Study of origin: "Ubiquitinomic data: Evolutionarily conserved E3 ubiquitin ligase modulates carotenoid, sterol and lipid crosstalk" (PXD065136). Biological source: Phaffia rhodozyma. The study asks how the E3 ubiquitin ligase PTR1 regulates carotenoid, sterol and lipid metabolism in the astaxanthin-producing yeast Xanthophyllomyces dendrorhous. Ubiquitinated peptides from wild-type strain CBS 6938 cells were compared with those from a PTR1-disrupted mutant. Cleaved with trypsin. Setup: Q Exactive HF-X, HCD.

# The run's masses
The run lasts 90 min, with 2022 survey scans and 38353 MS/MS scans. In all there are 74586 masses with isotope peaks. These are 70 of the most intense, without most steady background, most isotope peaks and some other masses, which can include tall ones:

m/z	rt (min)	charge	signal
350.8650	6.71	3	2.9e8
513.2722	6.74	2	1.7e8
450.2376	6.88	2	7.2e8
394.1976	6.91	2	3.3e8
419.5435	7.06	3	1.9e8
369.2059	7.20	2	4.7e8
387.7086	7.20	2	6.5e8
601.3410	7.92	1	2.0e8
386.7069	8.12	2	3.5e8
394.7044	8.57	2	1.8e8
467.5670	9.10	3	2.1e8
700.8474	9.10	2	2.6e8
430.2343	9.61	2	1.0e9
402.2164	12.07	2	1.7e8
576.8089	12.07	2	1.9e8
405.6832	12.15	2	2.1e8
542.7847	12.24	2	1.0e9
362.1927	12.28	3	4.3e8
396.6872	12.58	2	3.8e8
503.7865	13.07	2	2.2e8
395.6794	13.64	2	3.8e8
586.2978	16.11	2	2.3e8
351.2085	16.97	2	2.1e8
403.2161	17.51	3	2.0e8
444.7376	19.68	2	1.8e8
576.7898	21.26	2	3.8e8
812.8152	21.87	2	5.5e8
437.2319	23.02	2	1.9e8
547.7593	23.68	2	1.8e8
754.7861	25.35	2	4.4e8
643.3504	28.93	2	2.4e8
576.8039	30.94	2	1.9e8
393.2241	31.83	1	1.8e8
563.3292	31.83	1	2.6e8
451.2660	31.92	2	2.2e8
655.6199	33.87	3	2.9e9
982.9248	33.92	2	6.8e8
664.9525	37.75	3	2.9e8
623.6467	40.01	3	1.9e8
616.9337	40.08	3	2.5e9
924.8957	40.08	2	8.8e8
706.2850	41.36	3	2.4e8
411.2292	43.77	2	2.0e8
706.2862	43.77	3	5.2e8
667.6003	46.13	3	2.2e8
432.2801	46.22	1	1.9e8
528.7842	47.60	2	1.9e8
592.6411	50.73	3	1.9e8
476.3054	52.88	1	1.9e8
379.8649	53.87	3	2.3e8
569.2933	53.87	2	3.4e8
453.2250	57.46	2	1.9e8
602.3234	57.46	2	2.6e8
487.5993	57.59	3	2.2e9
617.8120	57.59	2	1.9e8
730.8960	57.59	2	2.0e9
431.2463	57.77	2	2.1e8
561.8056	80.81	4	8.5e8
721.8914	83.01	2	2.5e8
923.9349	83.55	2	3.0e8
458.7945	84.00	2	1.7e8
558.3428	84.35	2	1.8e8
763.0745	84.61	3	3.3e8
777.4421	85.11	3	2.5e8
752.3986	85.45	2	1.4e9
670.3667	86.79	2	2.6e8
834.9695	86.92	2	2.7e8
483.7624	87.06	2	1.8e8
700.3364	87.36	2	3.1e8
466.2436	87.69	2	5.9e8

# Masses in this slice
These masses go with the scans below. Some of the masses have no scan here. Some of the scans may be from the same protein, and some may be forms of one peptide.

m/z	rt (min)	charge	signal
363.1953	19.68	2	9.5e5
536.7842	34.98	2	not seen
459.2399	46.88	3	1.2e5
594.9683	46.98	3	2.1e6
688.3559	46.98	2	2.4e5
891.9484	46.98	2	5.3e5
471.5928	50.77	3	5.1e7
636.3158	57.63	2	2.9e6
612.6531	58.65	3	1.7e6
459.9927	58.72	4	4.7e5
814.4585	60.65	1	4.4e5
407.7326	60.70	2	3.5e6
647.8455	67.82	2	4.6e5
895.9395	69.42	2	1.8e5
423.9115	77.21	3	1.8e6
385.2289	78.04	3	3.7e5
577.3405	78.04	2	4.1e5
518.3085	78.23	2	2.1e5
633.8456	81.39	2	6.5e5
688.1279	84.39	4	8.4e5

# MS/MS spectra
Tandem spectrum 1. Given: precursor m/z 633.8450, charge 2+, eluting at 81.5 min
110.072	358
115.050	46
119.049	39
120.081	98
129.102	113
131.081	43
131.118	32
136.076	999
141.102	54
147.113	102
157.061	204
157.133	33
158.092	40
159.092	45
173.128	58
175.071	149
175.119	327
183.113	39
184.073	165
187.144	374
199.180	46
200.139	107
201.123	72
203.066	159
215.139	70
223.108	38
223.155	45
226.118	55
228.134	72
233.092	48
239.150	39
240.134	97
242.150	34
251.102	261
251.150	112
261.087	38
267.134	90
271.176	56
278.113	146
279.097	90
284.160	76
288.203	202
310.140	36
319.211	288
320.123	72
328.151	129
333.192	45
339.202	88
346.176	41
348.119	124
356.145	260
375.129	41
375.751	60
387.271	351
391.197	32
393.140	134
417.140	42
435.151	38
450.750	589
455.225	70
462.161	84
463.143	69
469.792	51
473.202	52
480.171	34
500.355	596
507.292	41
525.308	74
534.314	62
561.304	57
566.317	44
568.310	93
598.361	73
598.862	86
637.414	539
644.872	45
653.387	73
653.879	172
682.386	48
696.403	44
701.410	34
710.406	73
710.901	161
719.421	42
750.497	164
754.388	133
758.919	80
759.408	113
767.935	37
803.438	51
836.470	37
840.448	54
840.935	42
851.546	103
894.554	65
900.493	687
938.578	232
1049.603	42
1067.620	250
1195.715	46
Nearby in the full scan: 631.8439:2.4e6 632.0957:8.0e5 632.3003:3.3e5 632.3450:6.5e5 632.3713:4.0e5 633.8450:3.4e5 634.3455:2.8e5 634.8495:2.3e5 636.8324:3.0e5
Fragment ions:
y1 +K: 147.113
y2 +W: 333.192
y4 +DL: 561.304
y5 +K[GG]: 803.438
y6 +P: 900.493
y6++: 450.750
y7++ +L: 507.292
y1-H2O: 129.102
a3: 226.118
imm. W: 159.092
Peptide: [Gln->pyro-Glu]-QAALPK[GG]DLWK
Assignment confidence: fairly confident
Other possibilities: none found

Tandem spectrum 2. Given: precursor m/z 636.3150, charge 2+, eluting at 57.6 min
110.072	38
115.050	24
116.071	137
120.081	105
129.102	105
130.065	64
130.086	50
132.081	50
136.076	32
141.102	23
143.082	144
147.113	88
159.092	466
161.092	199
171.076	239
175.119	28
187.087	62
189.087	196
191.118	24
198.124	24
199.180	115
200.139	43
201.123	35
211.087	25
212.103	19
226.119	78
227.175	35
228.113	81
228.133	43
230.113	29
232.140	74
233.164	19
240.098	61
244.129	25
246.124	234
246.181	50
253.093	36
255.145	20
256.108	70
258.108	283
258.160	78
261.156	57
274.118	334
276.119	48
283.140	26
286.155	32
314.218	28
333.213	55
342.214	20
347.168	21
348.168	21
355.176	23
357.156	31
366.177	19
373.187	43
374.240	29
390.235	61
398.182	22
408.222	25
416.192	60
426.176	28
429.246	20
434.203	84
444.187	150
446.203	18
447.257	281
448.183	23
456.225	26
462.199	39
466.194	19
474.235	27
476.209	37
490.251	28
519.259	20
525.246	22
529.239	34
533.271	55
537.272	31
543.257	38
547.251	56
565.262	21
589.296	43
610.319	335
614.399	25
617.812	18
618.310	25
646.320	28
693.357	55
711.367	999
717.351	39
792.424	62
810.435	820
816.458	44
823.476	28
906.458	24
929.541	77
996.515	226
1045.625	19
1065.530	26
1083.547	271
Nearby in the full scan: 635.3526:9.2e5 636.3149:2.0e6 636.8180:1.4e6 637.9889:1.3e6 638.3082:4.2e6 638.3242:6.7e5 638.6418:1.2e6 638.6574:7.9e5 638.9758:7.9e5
Fragment ions:
y1 +K: 147.113
y2 +V: 246.181
y3 +S: 333.213
y4 +G: 390.235
y5 +G: 447.257
y6 +Y: 610.319
y7 +T: 711.367
y8 +V: 810.435
y9 +W: 996.515
y10 +S: 1083.547
b2 +ST: 189.087
b3 +S: 276.119
b4 +W: 462.199
y1-H2O: 129.102
y1-NH3: 130.086
y5-H2O: 429.246
y7-H2O: 693.357
y8-H2O: 792.424
y9-NH3++: 490.251
y10-H2O: 1065.530
y10-H2O++: 533.271
b2-H2O: 171.076
b3-H2O: 258.108
b4-H2O: 444.187
b5-H2O: 543.257
a2: 161.092
a4: 434.203
internal-GG: 115.050
internal-VT: 201.123
internal-GSV-H2O: 226.119
internal-GSV: 244.129
internal-SW-CO: 246.124
internal-SW-H2O: 256.108
internal-WV-CO: 258.160
internal-SW: 274.118
internal-WV: 286.155
internal-SWV-H2O: 355.176
internal-SWV: 373.187
internal-TSWV: 474.235
imm. Y: 136.076
imm. W: 159.092
Peptide: STSWVTYGGSVK
Assignment confidence: confident
Other possibilities: none found

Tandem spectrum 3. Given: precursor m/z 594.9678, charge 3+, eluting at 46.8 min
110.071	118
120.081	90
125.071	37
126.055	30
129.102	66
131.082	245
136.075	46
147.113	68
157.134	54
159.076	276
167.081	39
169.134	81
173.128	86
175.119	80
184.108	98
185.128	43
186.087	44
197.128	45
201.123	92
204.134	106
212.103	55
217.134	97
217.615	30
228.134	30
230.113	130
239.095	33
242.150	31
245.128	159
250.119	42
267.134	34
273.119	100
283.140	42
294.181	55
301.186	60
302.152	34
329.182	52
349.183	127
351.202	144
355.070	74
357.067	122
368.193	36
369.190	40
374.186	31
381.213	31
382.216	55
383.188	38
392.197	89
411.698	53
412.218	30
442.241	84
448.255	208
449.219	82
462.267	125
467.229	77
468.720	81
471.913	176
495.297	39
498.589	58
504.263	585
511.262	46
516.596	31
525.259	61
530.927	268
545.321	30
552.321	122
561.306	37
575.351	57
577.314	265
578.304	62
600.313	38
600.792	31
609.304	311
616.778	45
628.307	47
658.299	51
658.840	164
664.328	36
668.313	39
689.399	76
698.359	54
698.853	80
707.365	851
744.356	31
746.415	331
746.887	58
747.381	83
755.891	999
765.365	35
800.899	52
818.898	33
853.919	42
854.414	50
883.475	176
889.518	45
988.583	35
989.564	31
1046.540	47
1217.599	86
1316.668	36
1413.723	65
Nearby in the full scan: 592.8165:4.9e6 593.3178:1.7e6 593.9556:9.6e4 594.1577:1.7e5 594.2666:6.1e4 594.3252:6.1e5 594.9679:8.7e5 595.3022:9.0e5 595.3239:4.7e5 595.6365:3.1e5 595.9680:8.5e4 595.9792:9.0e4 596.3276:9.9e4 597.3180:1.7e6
Fragment ions:
y1 +R: 175.119
y3 +SS: 349.183
y4 +I: 462.267
y5 +I: 575.351
y6 +N: 689.399
y7 +G: 746.415
y8 +H: 883.475
y8++: 442.241
y9 +Y: 1046.540
y11 +GN: 1217.599
y11++: 609.304
y12 +V: 1316.668
y12++: 658.840
y13 +P: 1413.723
y13++: 707.365
y14++ +P: 755.891
y14+++: 504.263
b2 +SA: 159.076
b3 +N: 273.119
b5 +PP: 467.229
y11-NH3++: 600.792
y13-H2O++: 698.359
y13-NH3++: 698.853
y14-H2O++: 746.887
y14-NH3++: 747.381
b5-H2O: 449.219
a2: 131.082
internal-PV-CO: 169.134
internal-IS-CO: 173.128
internal-NP-CO: 184.108
internal-AN: 186.087
internal-PV: 197.128
internal-IS: 201.123
internal-NP: 212.103
internal-NI: 228.134
internal-ANP: 283.140
internal-PPV: 294.181
internal-PPVG: 351.202
internal-PVGN: 368.193
internal-PPVGNY: 628.307
internal-PVGNYH: 668.313
imm. H: 110.071
imm. Y: 136.075
Peptide: SANPPVGNYHGNIISSR
Assignment confidence: confident
Other possibilities: none found

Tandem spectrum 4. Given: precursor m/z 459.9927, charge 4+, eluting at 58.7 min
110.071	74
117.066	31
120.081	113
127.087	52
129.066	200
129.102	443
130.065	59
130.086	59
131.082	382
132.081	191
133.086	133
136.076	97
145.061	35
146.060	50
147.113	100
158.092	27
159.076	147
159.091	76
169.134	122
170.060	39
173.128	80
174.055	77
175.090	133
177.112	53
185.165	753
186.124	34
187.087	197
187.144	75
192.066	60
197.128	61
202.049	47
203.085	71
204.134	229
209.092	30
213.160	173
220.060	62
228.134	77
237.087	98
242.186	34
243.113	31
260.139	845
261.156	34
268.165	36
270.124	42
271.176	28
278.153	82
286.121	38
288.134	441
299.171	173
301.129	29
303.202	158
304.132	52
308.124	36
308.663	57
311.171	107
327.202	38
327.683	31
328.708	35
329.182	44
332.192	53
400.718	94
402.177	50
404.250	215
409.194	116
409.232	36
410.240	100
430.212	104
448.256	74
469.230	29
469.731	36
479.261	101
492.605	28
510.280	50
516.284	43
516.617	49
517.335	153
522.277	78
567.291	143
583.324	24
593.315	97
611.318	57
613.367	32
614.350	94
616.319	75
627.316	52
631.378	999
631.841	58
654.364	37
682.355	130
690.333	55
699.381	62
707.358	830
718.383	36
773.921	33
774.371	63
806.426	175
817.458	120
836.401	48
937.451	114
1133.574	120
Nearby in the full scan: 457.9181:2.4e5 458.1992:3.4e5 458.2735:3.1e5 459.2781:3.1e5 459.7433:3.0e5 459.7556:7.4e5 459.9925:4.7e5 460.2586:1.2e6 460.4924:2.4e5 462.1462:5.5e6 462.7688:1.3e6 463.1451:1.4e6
Fragment ions:
y1 +K: 147.113
y2 +G: 204.134
y3 +G: 261.156
y3++: 131.082
y4 +A: 332.192
y5 +F: 479.261
y6 +H: 616.319
y6++: 308.663
y8 +GY: 836.401
y9 +T: 937.451
y9++: 469.230
y11 +PV: 1133.574
y11++: 567.291
y14+++ +TIK: 492.605
y15++ +A: 773.921
y15+++: 516.284
b2 +SA: 159.076
b8++: 400.718
y1-H2O: 129.102
y1-NH3: 130.086
y2-H2O: 186.124
imm. H: 110.071
imm. F: 120.081
imm. Y: 136.076
y9++ M+1: 469.731
y15+++ M+1: 516.617
Peptide: SAMATIKPVTGYHFAGGK at M+1
Assignment confidence: confident
Other possibilities: none found

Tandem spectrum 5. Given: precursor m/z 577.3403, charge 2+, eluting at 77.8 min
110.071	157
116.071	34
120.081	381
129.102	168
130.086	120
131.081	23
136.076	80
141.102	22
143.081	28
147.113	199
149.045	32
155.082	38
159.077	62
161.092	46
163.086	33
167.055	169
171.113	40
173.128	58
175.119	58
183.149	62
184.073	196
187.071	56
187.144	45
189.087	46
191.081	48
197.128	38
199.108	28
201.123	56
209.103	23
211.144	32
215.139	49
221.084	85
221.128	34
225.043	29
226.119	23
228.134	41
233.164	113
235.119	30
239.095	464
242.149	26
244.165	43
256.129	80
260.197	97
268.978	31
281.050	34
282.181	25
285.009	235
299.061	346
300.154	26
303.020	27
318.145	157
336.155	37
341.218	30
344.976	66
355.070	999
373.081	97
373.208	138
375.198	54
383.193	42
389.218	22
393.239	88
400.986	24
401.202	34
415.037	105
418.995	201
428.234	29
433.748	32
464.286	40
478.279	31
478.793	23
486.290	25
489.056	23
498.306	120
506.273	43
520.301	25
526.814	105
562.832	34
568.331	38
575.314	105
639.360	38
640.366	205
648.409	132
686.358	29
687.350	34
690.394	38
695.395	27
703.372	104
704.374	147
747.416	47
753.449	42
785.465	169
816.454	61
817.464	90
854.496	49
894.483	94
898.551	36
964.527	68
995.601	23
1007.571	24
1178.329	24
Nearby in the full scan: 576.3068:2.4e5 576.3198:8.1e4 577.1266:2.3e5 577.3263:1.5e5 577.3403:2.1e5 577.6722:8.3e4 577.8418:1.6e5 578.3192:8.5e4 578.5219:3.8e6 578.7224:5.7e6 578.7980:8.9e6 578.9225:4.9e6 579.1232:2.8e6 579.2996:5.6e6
Fragment ions:
y1 +K: 147.113
y2 +L: 260.197
y4 +GF: 464.286
y6 +AL: 648.409
y7 +H: 785.465
y7++: 393.239
y8 +L: 898.551
y9 +P: 995.601
y9++: 498.306
y10++ +G: 526.814
b2 +TG: 159.077
b3 +P: 256.129
b5 +LH: 506.273
b7 +AL: 690.394
b8 +G: 747.416
b9 +F: 894.483
b10 +L: 1007.571
y1-H2O: 129.102
y1-NH3: 130.086
a2: 131.081
a3: 228.134
a5: 478.279
prec-H2O++: 568.331
internal-ALG: 242.149
internal-ALGF: 389.218
imm. H: 110.071
imm. F: 120.081
Peptide: TGPLHALGFLK
Assignment confidence: confident
Other possibilities: none found
Likely also present: GEITLPGLPEK, 2+, precursor 577.33. Ions: b2 187.071, b3 300.154, y3 373.208, b4 401.202, y4 486.290, y6 640.366, y7 753.449, y8 854.496

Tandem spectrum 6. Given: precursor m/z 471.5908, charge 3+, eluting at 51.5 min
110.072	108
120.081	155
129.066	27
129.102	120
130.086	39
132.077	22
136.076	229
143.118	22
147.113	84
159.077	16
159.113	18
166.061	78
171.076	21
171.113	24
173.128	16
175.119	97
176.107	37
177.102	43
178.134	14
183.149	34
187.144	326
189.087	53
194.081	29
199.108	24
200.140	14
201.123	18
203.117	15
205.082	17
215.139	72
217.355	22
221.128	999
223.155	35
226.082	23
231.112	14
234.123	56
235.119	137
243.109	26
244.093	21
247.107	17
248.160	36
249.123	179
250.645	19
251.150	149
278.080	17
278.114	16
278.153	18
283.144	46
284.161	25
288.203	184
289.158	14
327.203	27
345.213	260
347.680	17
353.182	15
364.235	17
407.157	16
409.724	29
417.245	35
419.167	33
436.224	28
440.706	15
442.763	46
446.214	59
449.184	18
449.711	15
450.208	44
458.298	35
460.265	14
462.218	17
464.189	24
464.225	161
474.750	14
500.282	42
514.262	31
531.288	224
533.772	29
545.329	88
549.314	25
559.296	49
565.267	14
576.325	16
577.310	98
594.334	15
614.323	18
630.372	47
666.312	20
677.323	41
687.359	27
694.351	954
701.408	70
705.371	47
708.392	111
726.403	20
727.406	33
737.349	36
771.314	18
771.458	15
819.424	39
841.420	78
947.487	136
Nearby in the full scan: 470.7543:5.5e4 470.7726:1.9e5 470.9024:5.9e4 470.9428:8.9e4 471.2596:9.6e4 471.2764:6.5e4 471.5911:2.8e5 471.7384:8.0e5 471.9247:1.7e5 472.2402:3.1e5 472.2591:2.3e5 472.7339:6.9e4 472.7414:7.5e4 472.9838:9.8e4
Fragment ions:
y1 +K: 147.113
y2 +T: 248.160
y3 +P: 345.213
y4 +L: 458.298
y5 +S: 545.329
y6 +Y: 708.392
b2 +HP: 235.119
b5 +TAG: 464.225
b6 +L: 577.310
b6++: 289.158
b7 +Q: 705.371
y1-H2O: 129.102
y1-NH3: 130.086
y3-H2O: 327.203
y7-NH3: 819.424
y7-H2O++: 409.724
b5-H2O: 446.214
b6-H2O: 559.296
b7-H2O: 687.359
a6: 549.314
imm. H: 110.072
imm. Y: 136.076
Peptide: HPTAGLQYSLPTK
Assignment confidence: confident
Other possibilities: none found

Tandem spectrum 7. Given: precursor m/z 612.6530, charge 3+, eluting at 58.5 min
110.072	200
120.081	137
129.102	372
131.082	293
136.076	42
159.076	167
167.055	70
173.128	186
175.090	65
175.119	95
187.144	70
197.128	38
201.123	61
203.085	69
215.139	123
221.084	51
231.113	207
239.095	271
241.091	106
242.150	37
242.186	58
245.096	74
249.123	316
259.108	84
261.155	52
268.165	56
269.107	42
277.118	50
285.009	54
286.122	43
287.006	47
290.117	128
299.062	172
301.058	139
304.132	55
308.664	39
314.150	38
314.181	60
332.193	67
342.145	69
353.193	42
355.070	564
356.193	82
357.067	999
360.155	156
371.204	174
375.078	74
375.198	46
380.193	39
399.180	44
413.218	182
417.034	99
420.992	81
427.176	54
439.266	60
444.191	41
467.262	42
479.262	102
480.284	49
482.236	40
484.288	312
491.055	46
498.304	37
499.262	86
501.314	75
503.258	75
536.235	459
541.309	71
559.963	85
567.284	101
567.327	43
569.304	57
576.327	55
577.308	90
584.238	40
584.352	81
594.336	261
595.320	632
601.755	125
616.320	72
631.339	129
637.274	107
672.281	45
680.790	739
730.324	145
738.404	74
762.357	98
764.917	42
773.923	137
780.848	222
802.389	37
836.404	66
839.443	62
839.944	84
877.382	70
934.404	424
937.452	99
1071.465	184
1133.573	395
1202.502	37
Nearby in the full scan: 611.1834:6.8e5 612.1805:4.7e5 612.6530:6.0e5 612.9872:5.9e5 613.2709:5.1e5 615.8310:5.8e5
Fragment ions:
y3 +GGK: 261.155
y3++: 131.082
y4 +A: 332.193
y5 +F: 479.262
y6 +H: 616.320
y6++: 308.664
y8 +GY: 836.404
y9 +T: 937.452
y11 +PV: 1133.573
y11++: 567.284
y12++ +K: 631.339
y14++ +TI: 738.404
y15++ +A: 773.923
y16++ +M: 839.443
y16+++: 559.963
b2 +SA: 159.076
b3 +M: 290.117
y1-H2O: 129.102
y4-H2O: 314.181
y7-NH3: 762.357
y15-H2O++: 764.917
b5-H2O: 444.191
imm. H: 110.072
imm. F: 120.081
imm. Y: 136.076
y16++ M+1: 839.944
Peptide: SAMATIKPVTGYHFAGGK
Assignment confidence: confident
Other possibilities: none found

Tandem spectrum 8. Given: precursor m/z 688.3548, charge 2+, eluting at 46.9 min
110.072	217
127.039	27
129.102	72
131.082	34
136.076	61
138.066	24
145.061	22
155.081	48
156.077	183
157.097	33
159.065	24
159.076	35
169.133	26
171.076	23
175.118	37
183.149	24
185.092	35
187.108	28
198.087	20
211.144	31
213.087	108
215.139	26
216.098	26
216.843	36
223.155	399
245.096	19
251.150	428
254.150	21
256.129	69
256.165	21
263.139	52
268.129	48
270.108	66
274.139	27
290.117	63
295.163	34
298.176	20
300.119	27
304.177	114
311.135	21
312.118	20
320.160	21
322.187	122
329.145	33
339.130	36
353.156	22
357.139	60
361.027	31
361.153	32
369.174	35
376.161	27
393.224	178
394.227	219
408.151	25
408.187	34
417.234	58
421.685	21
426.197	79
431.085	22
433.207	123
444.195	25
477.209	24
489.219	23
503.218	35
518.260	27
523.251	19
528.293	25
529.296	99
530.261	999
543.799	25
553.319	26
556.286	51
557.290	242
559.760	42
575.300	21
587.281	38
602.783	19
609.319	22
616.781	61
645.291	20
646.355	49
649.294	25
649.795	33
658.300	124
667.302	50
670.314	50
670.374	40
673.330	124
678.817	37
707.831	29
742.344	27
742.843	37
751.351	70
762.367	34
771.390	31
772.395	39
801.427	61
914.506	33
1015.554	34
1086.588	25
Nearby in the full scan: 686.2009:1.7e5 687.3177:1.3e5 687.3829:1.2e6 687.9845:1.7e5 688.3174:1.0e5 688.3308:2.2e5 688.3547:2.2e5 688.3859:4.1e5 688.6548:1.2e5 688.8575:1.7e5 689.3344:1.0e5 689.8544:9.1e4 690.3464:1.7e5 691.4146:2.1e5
Relative to scan 7, this peptide measures about 460.24 Da lighter. Shared peaks include that scan's b2 and b3. Shifted by that mass, divided by the ion's charge: that scan's y6 to 156.077 (y1 here), y8 to 376.161 (y3 here), y9 to 477.209 (y4 here), y11 to 673.330 (y6 here), y15++ to 543.799 (y10++ here).
Fragment ions:
y1 +H: 156.077
y3 +GY: 376.161
y4 +T: 477.209
y6 +PV: 673.330
y7 +K: 801.427
y8 +I: 914.506
y9 +T: 1015.554
y10 +A: 1086.588
y10++: 543.799
y11++ +M: 609.319
b2 +SA: 159.076
b3 +M: 290.117
b4 +A: 361.153
y1-H2O: 138.066
b5-H2O: 444.195
a2: 131.082
imm. H: 110.072
imm. Y: 136.076
Peptide: SAMATIKPVTGYH
Assignment confidence: confident
Other possibilities: none found

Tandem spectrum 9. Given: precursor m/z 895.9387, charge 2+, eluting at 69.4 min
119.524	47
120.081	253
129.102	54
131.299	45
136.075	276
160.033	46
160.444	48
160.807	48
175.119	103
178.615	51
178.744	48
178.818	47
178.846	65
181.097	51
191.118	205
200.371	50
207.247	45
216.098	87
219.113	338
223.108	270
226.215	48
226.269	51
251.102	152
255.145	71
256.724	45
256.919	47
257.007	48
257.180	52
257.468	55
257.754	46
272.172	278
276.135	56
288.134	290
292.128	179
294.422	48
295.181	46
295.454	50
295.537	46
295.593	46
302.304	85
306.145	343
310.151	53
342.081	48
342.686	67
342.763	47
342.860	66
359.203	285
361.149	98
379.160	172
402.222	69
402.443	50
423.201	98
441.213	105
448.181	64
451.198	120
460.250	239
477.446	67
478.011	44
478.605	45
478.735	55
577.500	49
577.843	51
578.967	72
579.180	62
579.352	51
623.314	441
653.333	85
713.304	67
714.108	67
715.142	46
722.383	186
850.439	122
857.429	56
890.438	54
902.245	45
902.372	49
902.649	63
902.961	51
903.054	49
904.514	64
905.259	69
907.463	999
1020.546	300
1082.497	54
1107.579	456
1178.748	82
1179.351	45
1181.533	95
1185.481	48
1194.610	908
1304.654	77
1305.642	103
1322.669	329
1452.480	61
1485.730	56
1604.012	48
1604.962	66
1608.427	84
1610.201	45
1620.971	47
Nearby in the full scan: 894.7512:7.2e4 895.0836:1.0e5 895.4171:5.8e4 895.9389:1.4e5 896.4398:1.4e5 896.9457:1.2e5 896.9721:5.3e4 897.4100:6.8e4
Fragment ions:
y1 +R: 175.119
y2 +P: 272.172
y3 +S: 359.203
y4 +T: 460.250
y5 +Y: 623.314
y6 +V: 722.383
y7 +Q: 850.439
y8 +G: 907.463
y9 +I: 1020.546
y10 +S: 1107.579
y11 +S: 1194.610
y12 +Q: 1322.669
y13 +Y: 1485.730
b2 +FA: 219.113
b3 +S: 306.145
y2-NH3: 255.145
y8-NH3: 890.438
y12-H2O: 1304.654
y12-NH3: 1305.642
b3-H2O: 288.134
b4-H2O: 451.198
a2: 191.118
internal-QS: 216.098
internal-SY-CO: 223.108
internal-SY: 251.102
internal-YQ: 292.128
internal-SYQ-H2O: 361.149
internal-SYQ: 379.160
imm. F: 120.081
imm. Y: 136.075
Peptide: FASYQSSIGQVYTSPR
Assignment confidence: confident
Other possibilities: none found

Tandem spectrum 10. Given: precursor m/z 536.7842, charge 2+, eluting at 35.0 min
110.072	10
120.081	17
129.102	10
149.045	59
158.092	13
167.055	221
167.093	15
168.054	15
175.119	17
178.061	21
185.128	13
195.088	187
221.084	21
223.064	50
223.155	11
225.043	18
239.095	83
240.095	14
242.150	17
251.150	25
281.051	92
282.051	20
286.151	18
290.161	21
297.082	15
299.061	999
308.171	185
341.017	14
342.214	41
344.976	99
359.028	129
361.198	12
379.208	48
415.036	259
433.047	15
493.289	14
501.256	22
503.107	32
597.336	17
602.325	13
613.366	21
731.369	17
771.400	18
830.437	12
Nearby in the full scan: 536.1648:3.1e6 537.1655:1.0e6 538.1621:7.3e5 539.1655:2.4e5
Fragment ions:
y1 +R: 175.119
y5: 597.336
y7 +SS: 771.400
y1-NH3: 158.092
y2-H2O: 286.151
y5-H2O++: 290.161
Peptide: TSLSSPVPER
Assignment confidence: tentative
Other possibilities: none found

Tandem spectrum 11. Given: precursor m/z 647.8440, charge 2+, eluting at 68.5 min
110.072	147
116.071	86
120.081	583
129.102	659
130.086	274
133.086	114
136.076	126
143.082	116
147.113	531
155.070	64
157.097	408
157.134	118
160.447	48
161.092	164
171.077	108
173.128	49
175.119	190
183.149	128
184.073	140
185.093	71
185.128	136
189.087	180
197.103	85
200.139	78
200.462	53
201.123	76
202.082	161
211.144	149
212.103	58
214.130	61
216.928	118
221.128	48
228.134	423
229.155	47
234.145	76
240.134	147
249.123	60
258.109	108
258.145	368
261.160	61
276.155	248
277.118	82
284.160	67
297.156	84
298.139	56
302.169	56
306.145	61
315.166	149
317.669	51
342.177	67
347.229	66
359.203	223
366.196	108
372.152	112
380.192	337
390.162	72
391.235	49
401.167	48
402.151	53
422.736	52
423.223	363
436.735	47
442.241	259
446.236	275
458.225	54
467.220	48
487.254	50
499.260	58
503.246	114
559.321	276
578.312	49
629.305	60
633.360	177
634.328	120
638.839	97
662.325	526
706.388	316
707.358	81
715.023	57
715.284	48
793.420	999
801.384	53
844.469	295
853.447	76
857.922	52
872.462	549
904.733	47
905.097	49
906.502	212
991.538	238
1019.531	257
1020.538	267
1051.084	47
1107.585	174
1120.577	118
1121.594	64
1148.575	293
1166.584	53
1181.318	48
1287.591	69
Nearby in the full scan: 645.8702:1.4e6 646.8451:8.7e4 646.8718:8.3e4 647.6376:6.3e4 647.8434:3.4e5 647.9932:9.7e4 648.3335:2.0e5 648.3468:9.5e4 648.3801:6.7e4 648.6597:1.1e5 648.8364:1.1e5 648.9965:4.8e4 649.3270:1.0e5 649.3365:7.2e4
Fragment ions:
y1 +K: 147.113
y2 +E: 276.155
y3 +F: 423.223
y5 +PL: 633.360
y7 +GY: 853.447
b2 +GR: 214.130
b4 +LD: 442.241
b5 +G: 499.260
b6 +Y: 662.325
b7++ +P: 380.192
b8 +L: 872.462
b8++: 436.735
b9 +F: 1019.531
b10 +E: 1148.575
y1-H2O: 129.102
y1-NH3: 130.086
y2-H2O: 258.145
b2-NH3: 197.103
a6: 634.328
a8: 844.469
a9: 991.538
a10: 1120.577
prec-H2O++: 638.839
internal-PLFE: 487.254
imm. F: 120.081
imm. Y: 136.076
b9 M+1: 1020.538
Peptide: GRLDGYPLFEK
Assignment confidence: confident
Other possibilities: none found

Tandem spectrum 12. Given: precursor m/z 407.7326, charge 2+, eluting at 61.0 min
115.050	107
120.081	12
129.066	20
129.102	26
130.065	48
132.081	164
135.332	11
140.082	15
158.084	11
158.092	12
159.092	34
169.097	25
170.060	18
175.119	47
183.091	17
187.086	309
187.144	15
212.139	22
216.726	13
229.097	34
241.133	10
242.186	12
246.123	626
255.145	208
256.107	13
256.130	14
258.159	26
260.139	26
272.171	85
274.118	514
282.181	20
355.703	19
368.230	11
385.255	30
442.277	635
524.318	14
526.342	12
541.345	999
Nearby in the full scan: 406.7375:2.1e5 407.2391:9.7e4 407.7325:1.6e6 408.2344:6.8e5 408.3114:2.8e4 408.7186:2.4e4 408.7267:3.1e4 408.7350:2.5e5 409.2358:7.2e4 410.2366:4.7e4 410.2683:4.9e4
Fragment ions:
y1 +R: 175.119
y2 +P: 272.171
y3 +L: 385.255
y4 +G: 442.277
y5 +V: 541.345
b2 +SW: 274.118
y1-NH3: 158.092
y2-NH3: 255.145
y3-NH3: 368.230
y5-NH3: 524.318
y6-NH3++: 355.703
b2-H2O: 256.107
a2: 246.123
imm. W: 159.092
Peptide: SWVGLPR
Assignment confidence: confident
Other possibilities: none found

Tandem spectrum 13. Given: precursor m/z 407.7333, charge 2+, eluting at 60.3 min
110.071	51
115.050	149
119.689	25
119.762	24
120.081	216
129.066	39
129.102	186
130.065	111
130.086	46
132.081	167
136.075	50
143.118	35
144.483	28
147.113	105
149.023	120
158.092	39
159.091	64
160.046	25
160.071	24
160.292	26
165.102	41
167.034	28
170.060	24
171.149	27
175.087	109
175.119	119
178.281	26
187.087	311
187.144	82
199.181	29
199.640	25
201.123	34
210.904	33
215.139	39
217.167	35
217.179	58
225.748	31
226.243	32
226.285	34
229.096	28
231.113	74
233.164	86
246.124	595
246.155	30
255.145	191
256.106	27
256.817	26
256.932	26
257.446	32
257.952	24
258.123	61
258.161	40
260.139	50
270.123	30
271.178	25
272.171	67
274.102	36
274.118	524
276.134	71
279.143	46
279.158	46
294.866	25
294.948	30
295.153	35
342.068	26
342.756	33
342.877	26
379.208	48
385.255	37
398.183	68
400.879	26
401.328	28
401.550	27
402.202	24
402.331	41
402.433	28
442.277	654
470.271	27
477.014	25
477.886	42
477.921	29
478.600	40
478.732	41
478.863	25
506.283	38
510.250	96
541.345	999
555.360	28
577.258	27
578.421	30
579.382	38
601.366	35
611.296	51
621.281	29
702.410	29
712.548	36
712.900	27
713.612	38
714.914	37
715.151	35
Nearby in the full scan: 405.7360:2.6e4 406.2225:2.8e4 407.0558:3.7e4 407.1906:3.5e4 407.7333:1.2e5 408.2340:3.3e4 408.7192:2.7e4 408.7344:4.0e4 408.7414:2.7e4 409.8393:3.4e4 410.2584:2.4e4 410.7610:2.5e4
The same precursor as scan 12. Shared peaks include that scan's b2, y1, y2, y3, y4 and y5.
Fragment ions:
y1 +R: 175.119
y2 +P: 272.171
y3 +L: 385.255
y4 +G: 442.277
y5 +V: 541.345
y5++: 271.178
b2 +SW: 274.118
y1-NH3: 158.092
y2-NH3: 255.145
b2-H2O: 256.106
a2: 246.124
imm. W: 159.091
Peptide: SWVGLPR
Assignment confidence: fairly confident
Other possibilities: none found

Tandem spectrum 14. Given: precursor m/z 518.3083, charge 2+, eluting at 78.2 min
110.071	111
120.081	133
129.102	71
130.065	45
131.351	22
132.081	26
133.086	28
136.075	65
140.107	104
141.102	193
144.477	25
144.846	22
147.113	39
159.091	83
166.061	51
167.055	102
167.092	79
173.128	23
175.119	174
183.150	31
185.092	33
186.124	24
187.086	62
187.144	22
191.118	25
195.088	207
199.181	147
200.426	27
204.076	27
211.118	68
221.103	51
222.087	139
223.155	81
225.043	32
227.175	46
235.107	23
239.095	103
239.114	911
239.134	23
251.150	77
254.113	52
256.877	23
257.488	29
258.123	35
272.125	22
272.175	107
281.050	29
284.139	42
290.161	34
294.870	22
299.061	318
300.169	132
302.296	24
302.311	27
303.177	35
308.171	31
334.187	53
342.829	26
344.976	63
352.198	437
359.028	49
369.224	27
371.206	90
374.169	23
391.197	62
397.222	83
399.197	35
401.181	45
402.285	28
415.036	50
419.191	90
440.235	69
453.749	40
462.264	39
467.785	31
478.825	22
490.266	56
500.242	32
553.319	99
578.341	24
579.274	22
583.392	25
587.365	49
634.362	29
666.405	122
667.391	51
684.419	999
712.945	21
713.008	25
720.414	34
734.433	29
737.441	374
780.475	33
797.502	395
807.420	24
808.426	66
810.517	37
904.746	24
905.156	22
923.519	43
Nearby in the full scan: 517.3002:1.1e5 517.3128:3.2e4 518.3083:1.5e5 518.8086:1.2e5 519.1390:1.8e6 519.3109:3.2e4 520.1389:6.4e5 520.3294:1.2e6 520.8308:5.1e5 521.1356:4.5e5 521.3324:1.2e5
Fragment ions:
y1 +R: 175.119
y4 +WLI: 587.365
y5 +P: 684.419
y6 +L: 797.502
y7++ +H: 467.785
b2 +TH: 239.114
b3 +L: 352.198
y5-NH3: 667.391
y6-NH3: 780.475
b2-H2O: 221.103
b3-H2O: 334.187
a2: 211.118
internal-LI-CO: 199.181
internal-HL-CO: 223.155
internal-LI: 227.175
internal-HL: 251.150
internal-WL-CO: 272.175
internal-PW: 284.139
internal-WL: 300.169
internal-LPW: 397.222
imm. H: 110.071
imm. W: 159.091
Peptide: THLPWLIR
Assignment confidence: confident
Other possibilities: none found

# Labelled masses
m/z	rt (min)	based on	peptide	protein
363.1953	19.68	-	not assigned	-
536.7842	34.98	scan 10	TSLSSPVPER (only a guess)	FYVE finger containing protein (A0A0F7SFR2), if the peptide is right
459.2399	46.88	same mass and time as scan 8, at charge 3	SAMATIKPVTGYH	Mitochondrial ribosomal protein MRP51, fungi (A0A0F7SKT7)
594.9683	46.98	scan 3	SANPPVGNYHGNIISSR	Mitochondrial ribosomal protein MRP51, fungi (A0A0F7SKT7)
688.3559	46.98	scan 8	SAMATIKPVTGYH	Mitochondrial ribosomal protein MRP51, fungi (A0A0F7SKT7)
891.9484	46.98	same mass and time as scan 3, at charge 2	SANPPVGNYHGNIISSR	Mitochondrial ribosomal protein MRP51, fungi (A0A0F7SKT7)
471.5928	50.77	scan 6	HPTAGLQYSLPTK	Mitochondrial ribosomal protein MRP51, fungi (A0A0F7SKT7)
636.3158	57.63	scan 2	STSWVTYGGSVK	Mitochondrial ribosomal protein MRP51, fungi (A0A0F7SKT7)
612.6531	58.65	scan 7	SAMATIKPVTGYHFAGGK	Mitochondrial ribosomal protein MRP51, fungi (A0A0F7SKT7)
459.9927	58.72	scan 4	SAMATIKPVTGYHFAGGK at M+1	Mitochondrial ribosomal protein MRP51, fungi (A0A0F7SKT7)
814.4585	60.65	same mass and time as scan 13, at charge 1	SWVGLPR	Mitochondrial ribosomal protein MRP51, fungi (A0A0F7SKT7)
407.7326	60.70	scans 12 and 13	SWVGLPR	Mitochondrial ribosomal protein MRP51, fungi (A0A0F7SKT7)
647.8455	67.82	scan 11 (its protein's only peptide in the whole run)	GRLDGYPLFEK	Glycerol-3-phosphate dehydrogenase [NAD(+)] (A0A0F7SKH5) (rests on one peptide)
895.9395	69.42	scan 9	FASYQSSIGQVYTSPR	Mitochondrial ribosomal protein MRP51, fungi (A0A0F7SKT7)
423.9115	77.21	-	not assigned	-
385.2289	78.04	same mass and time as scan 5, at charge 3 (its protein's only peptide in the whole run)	TGPLHALGFLK	HMG-box transcription factor (A0A0F7SV28) (rests on one peptide)
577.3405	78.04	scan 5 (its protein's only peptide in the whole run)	TGPLHALGFLK	HMG-box transcription factor (A0A0F7SV28) (rests on one peptide)
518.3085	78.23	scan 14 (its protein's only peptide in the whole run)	THLPWLIR	Glycoside hydrolase family 15 protein (A0A0F7SX13) (rests on one peptide)
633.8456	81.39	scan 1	[Gln->pyro-Glu]-QAALPK[GG]DLWK	FYVE finger containing protein (A0A0F7SFR2)
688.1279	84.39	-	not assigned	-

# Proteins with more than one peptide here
- Scans 2, 3, 4, 6, 7, 8, 9, 12 and 13: 7 peptides of Mitochondrial ribosomal protein MRP51, fungi (A0A0F7SKT7, Phaffia rhodozyma). These scans cover residues 19-34, 107-118, 259-289, 390-406 and 424-430 of its 470 residues.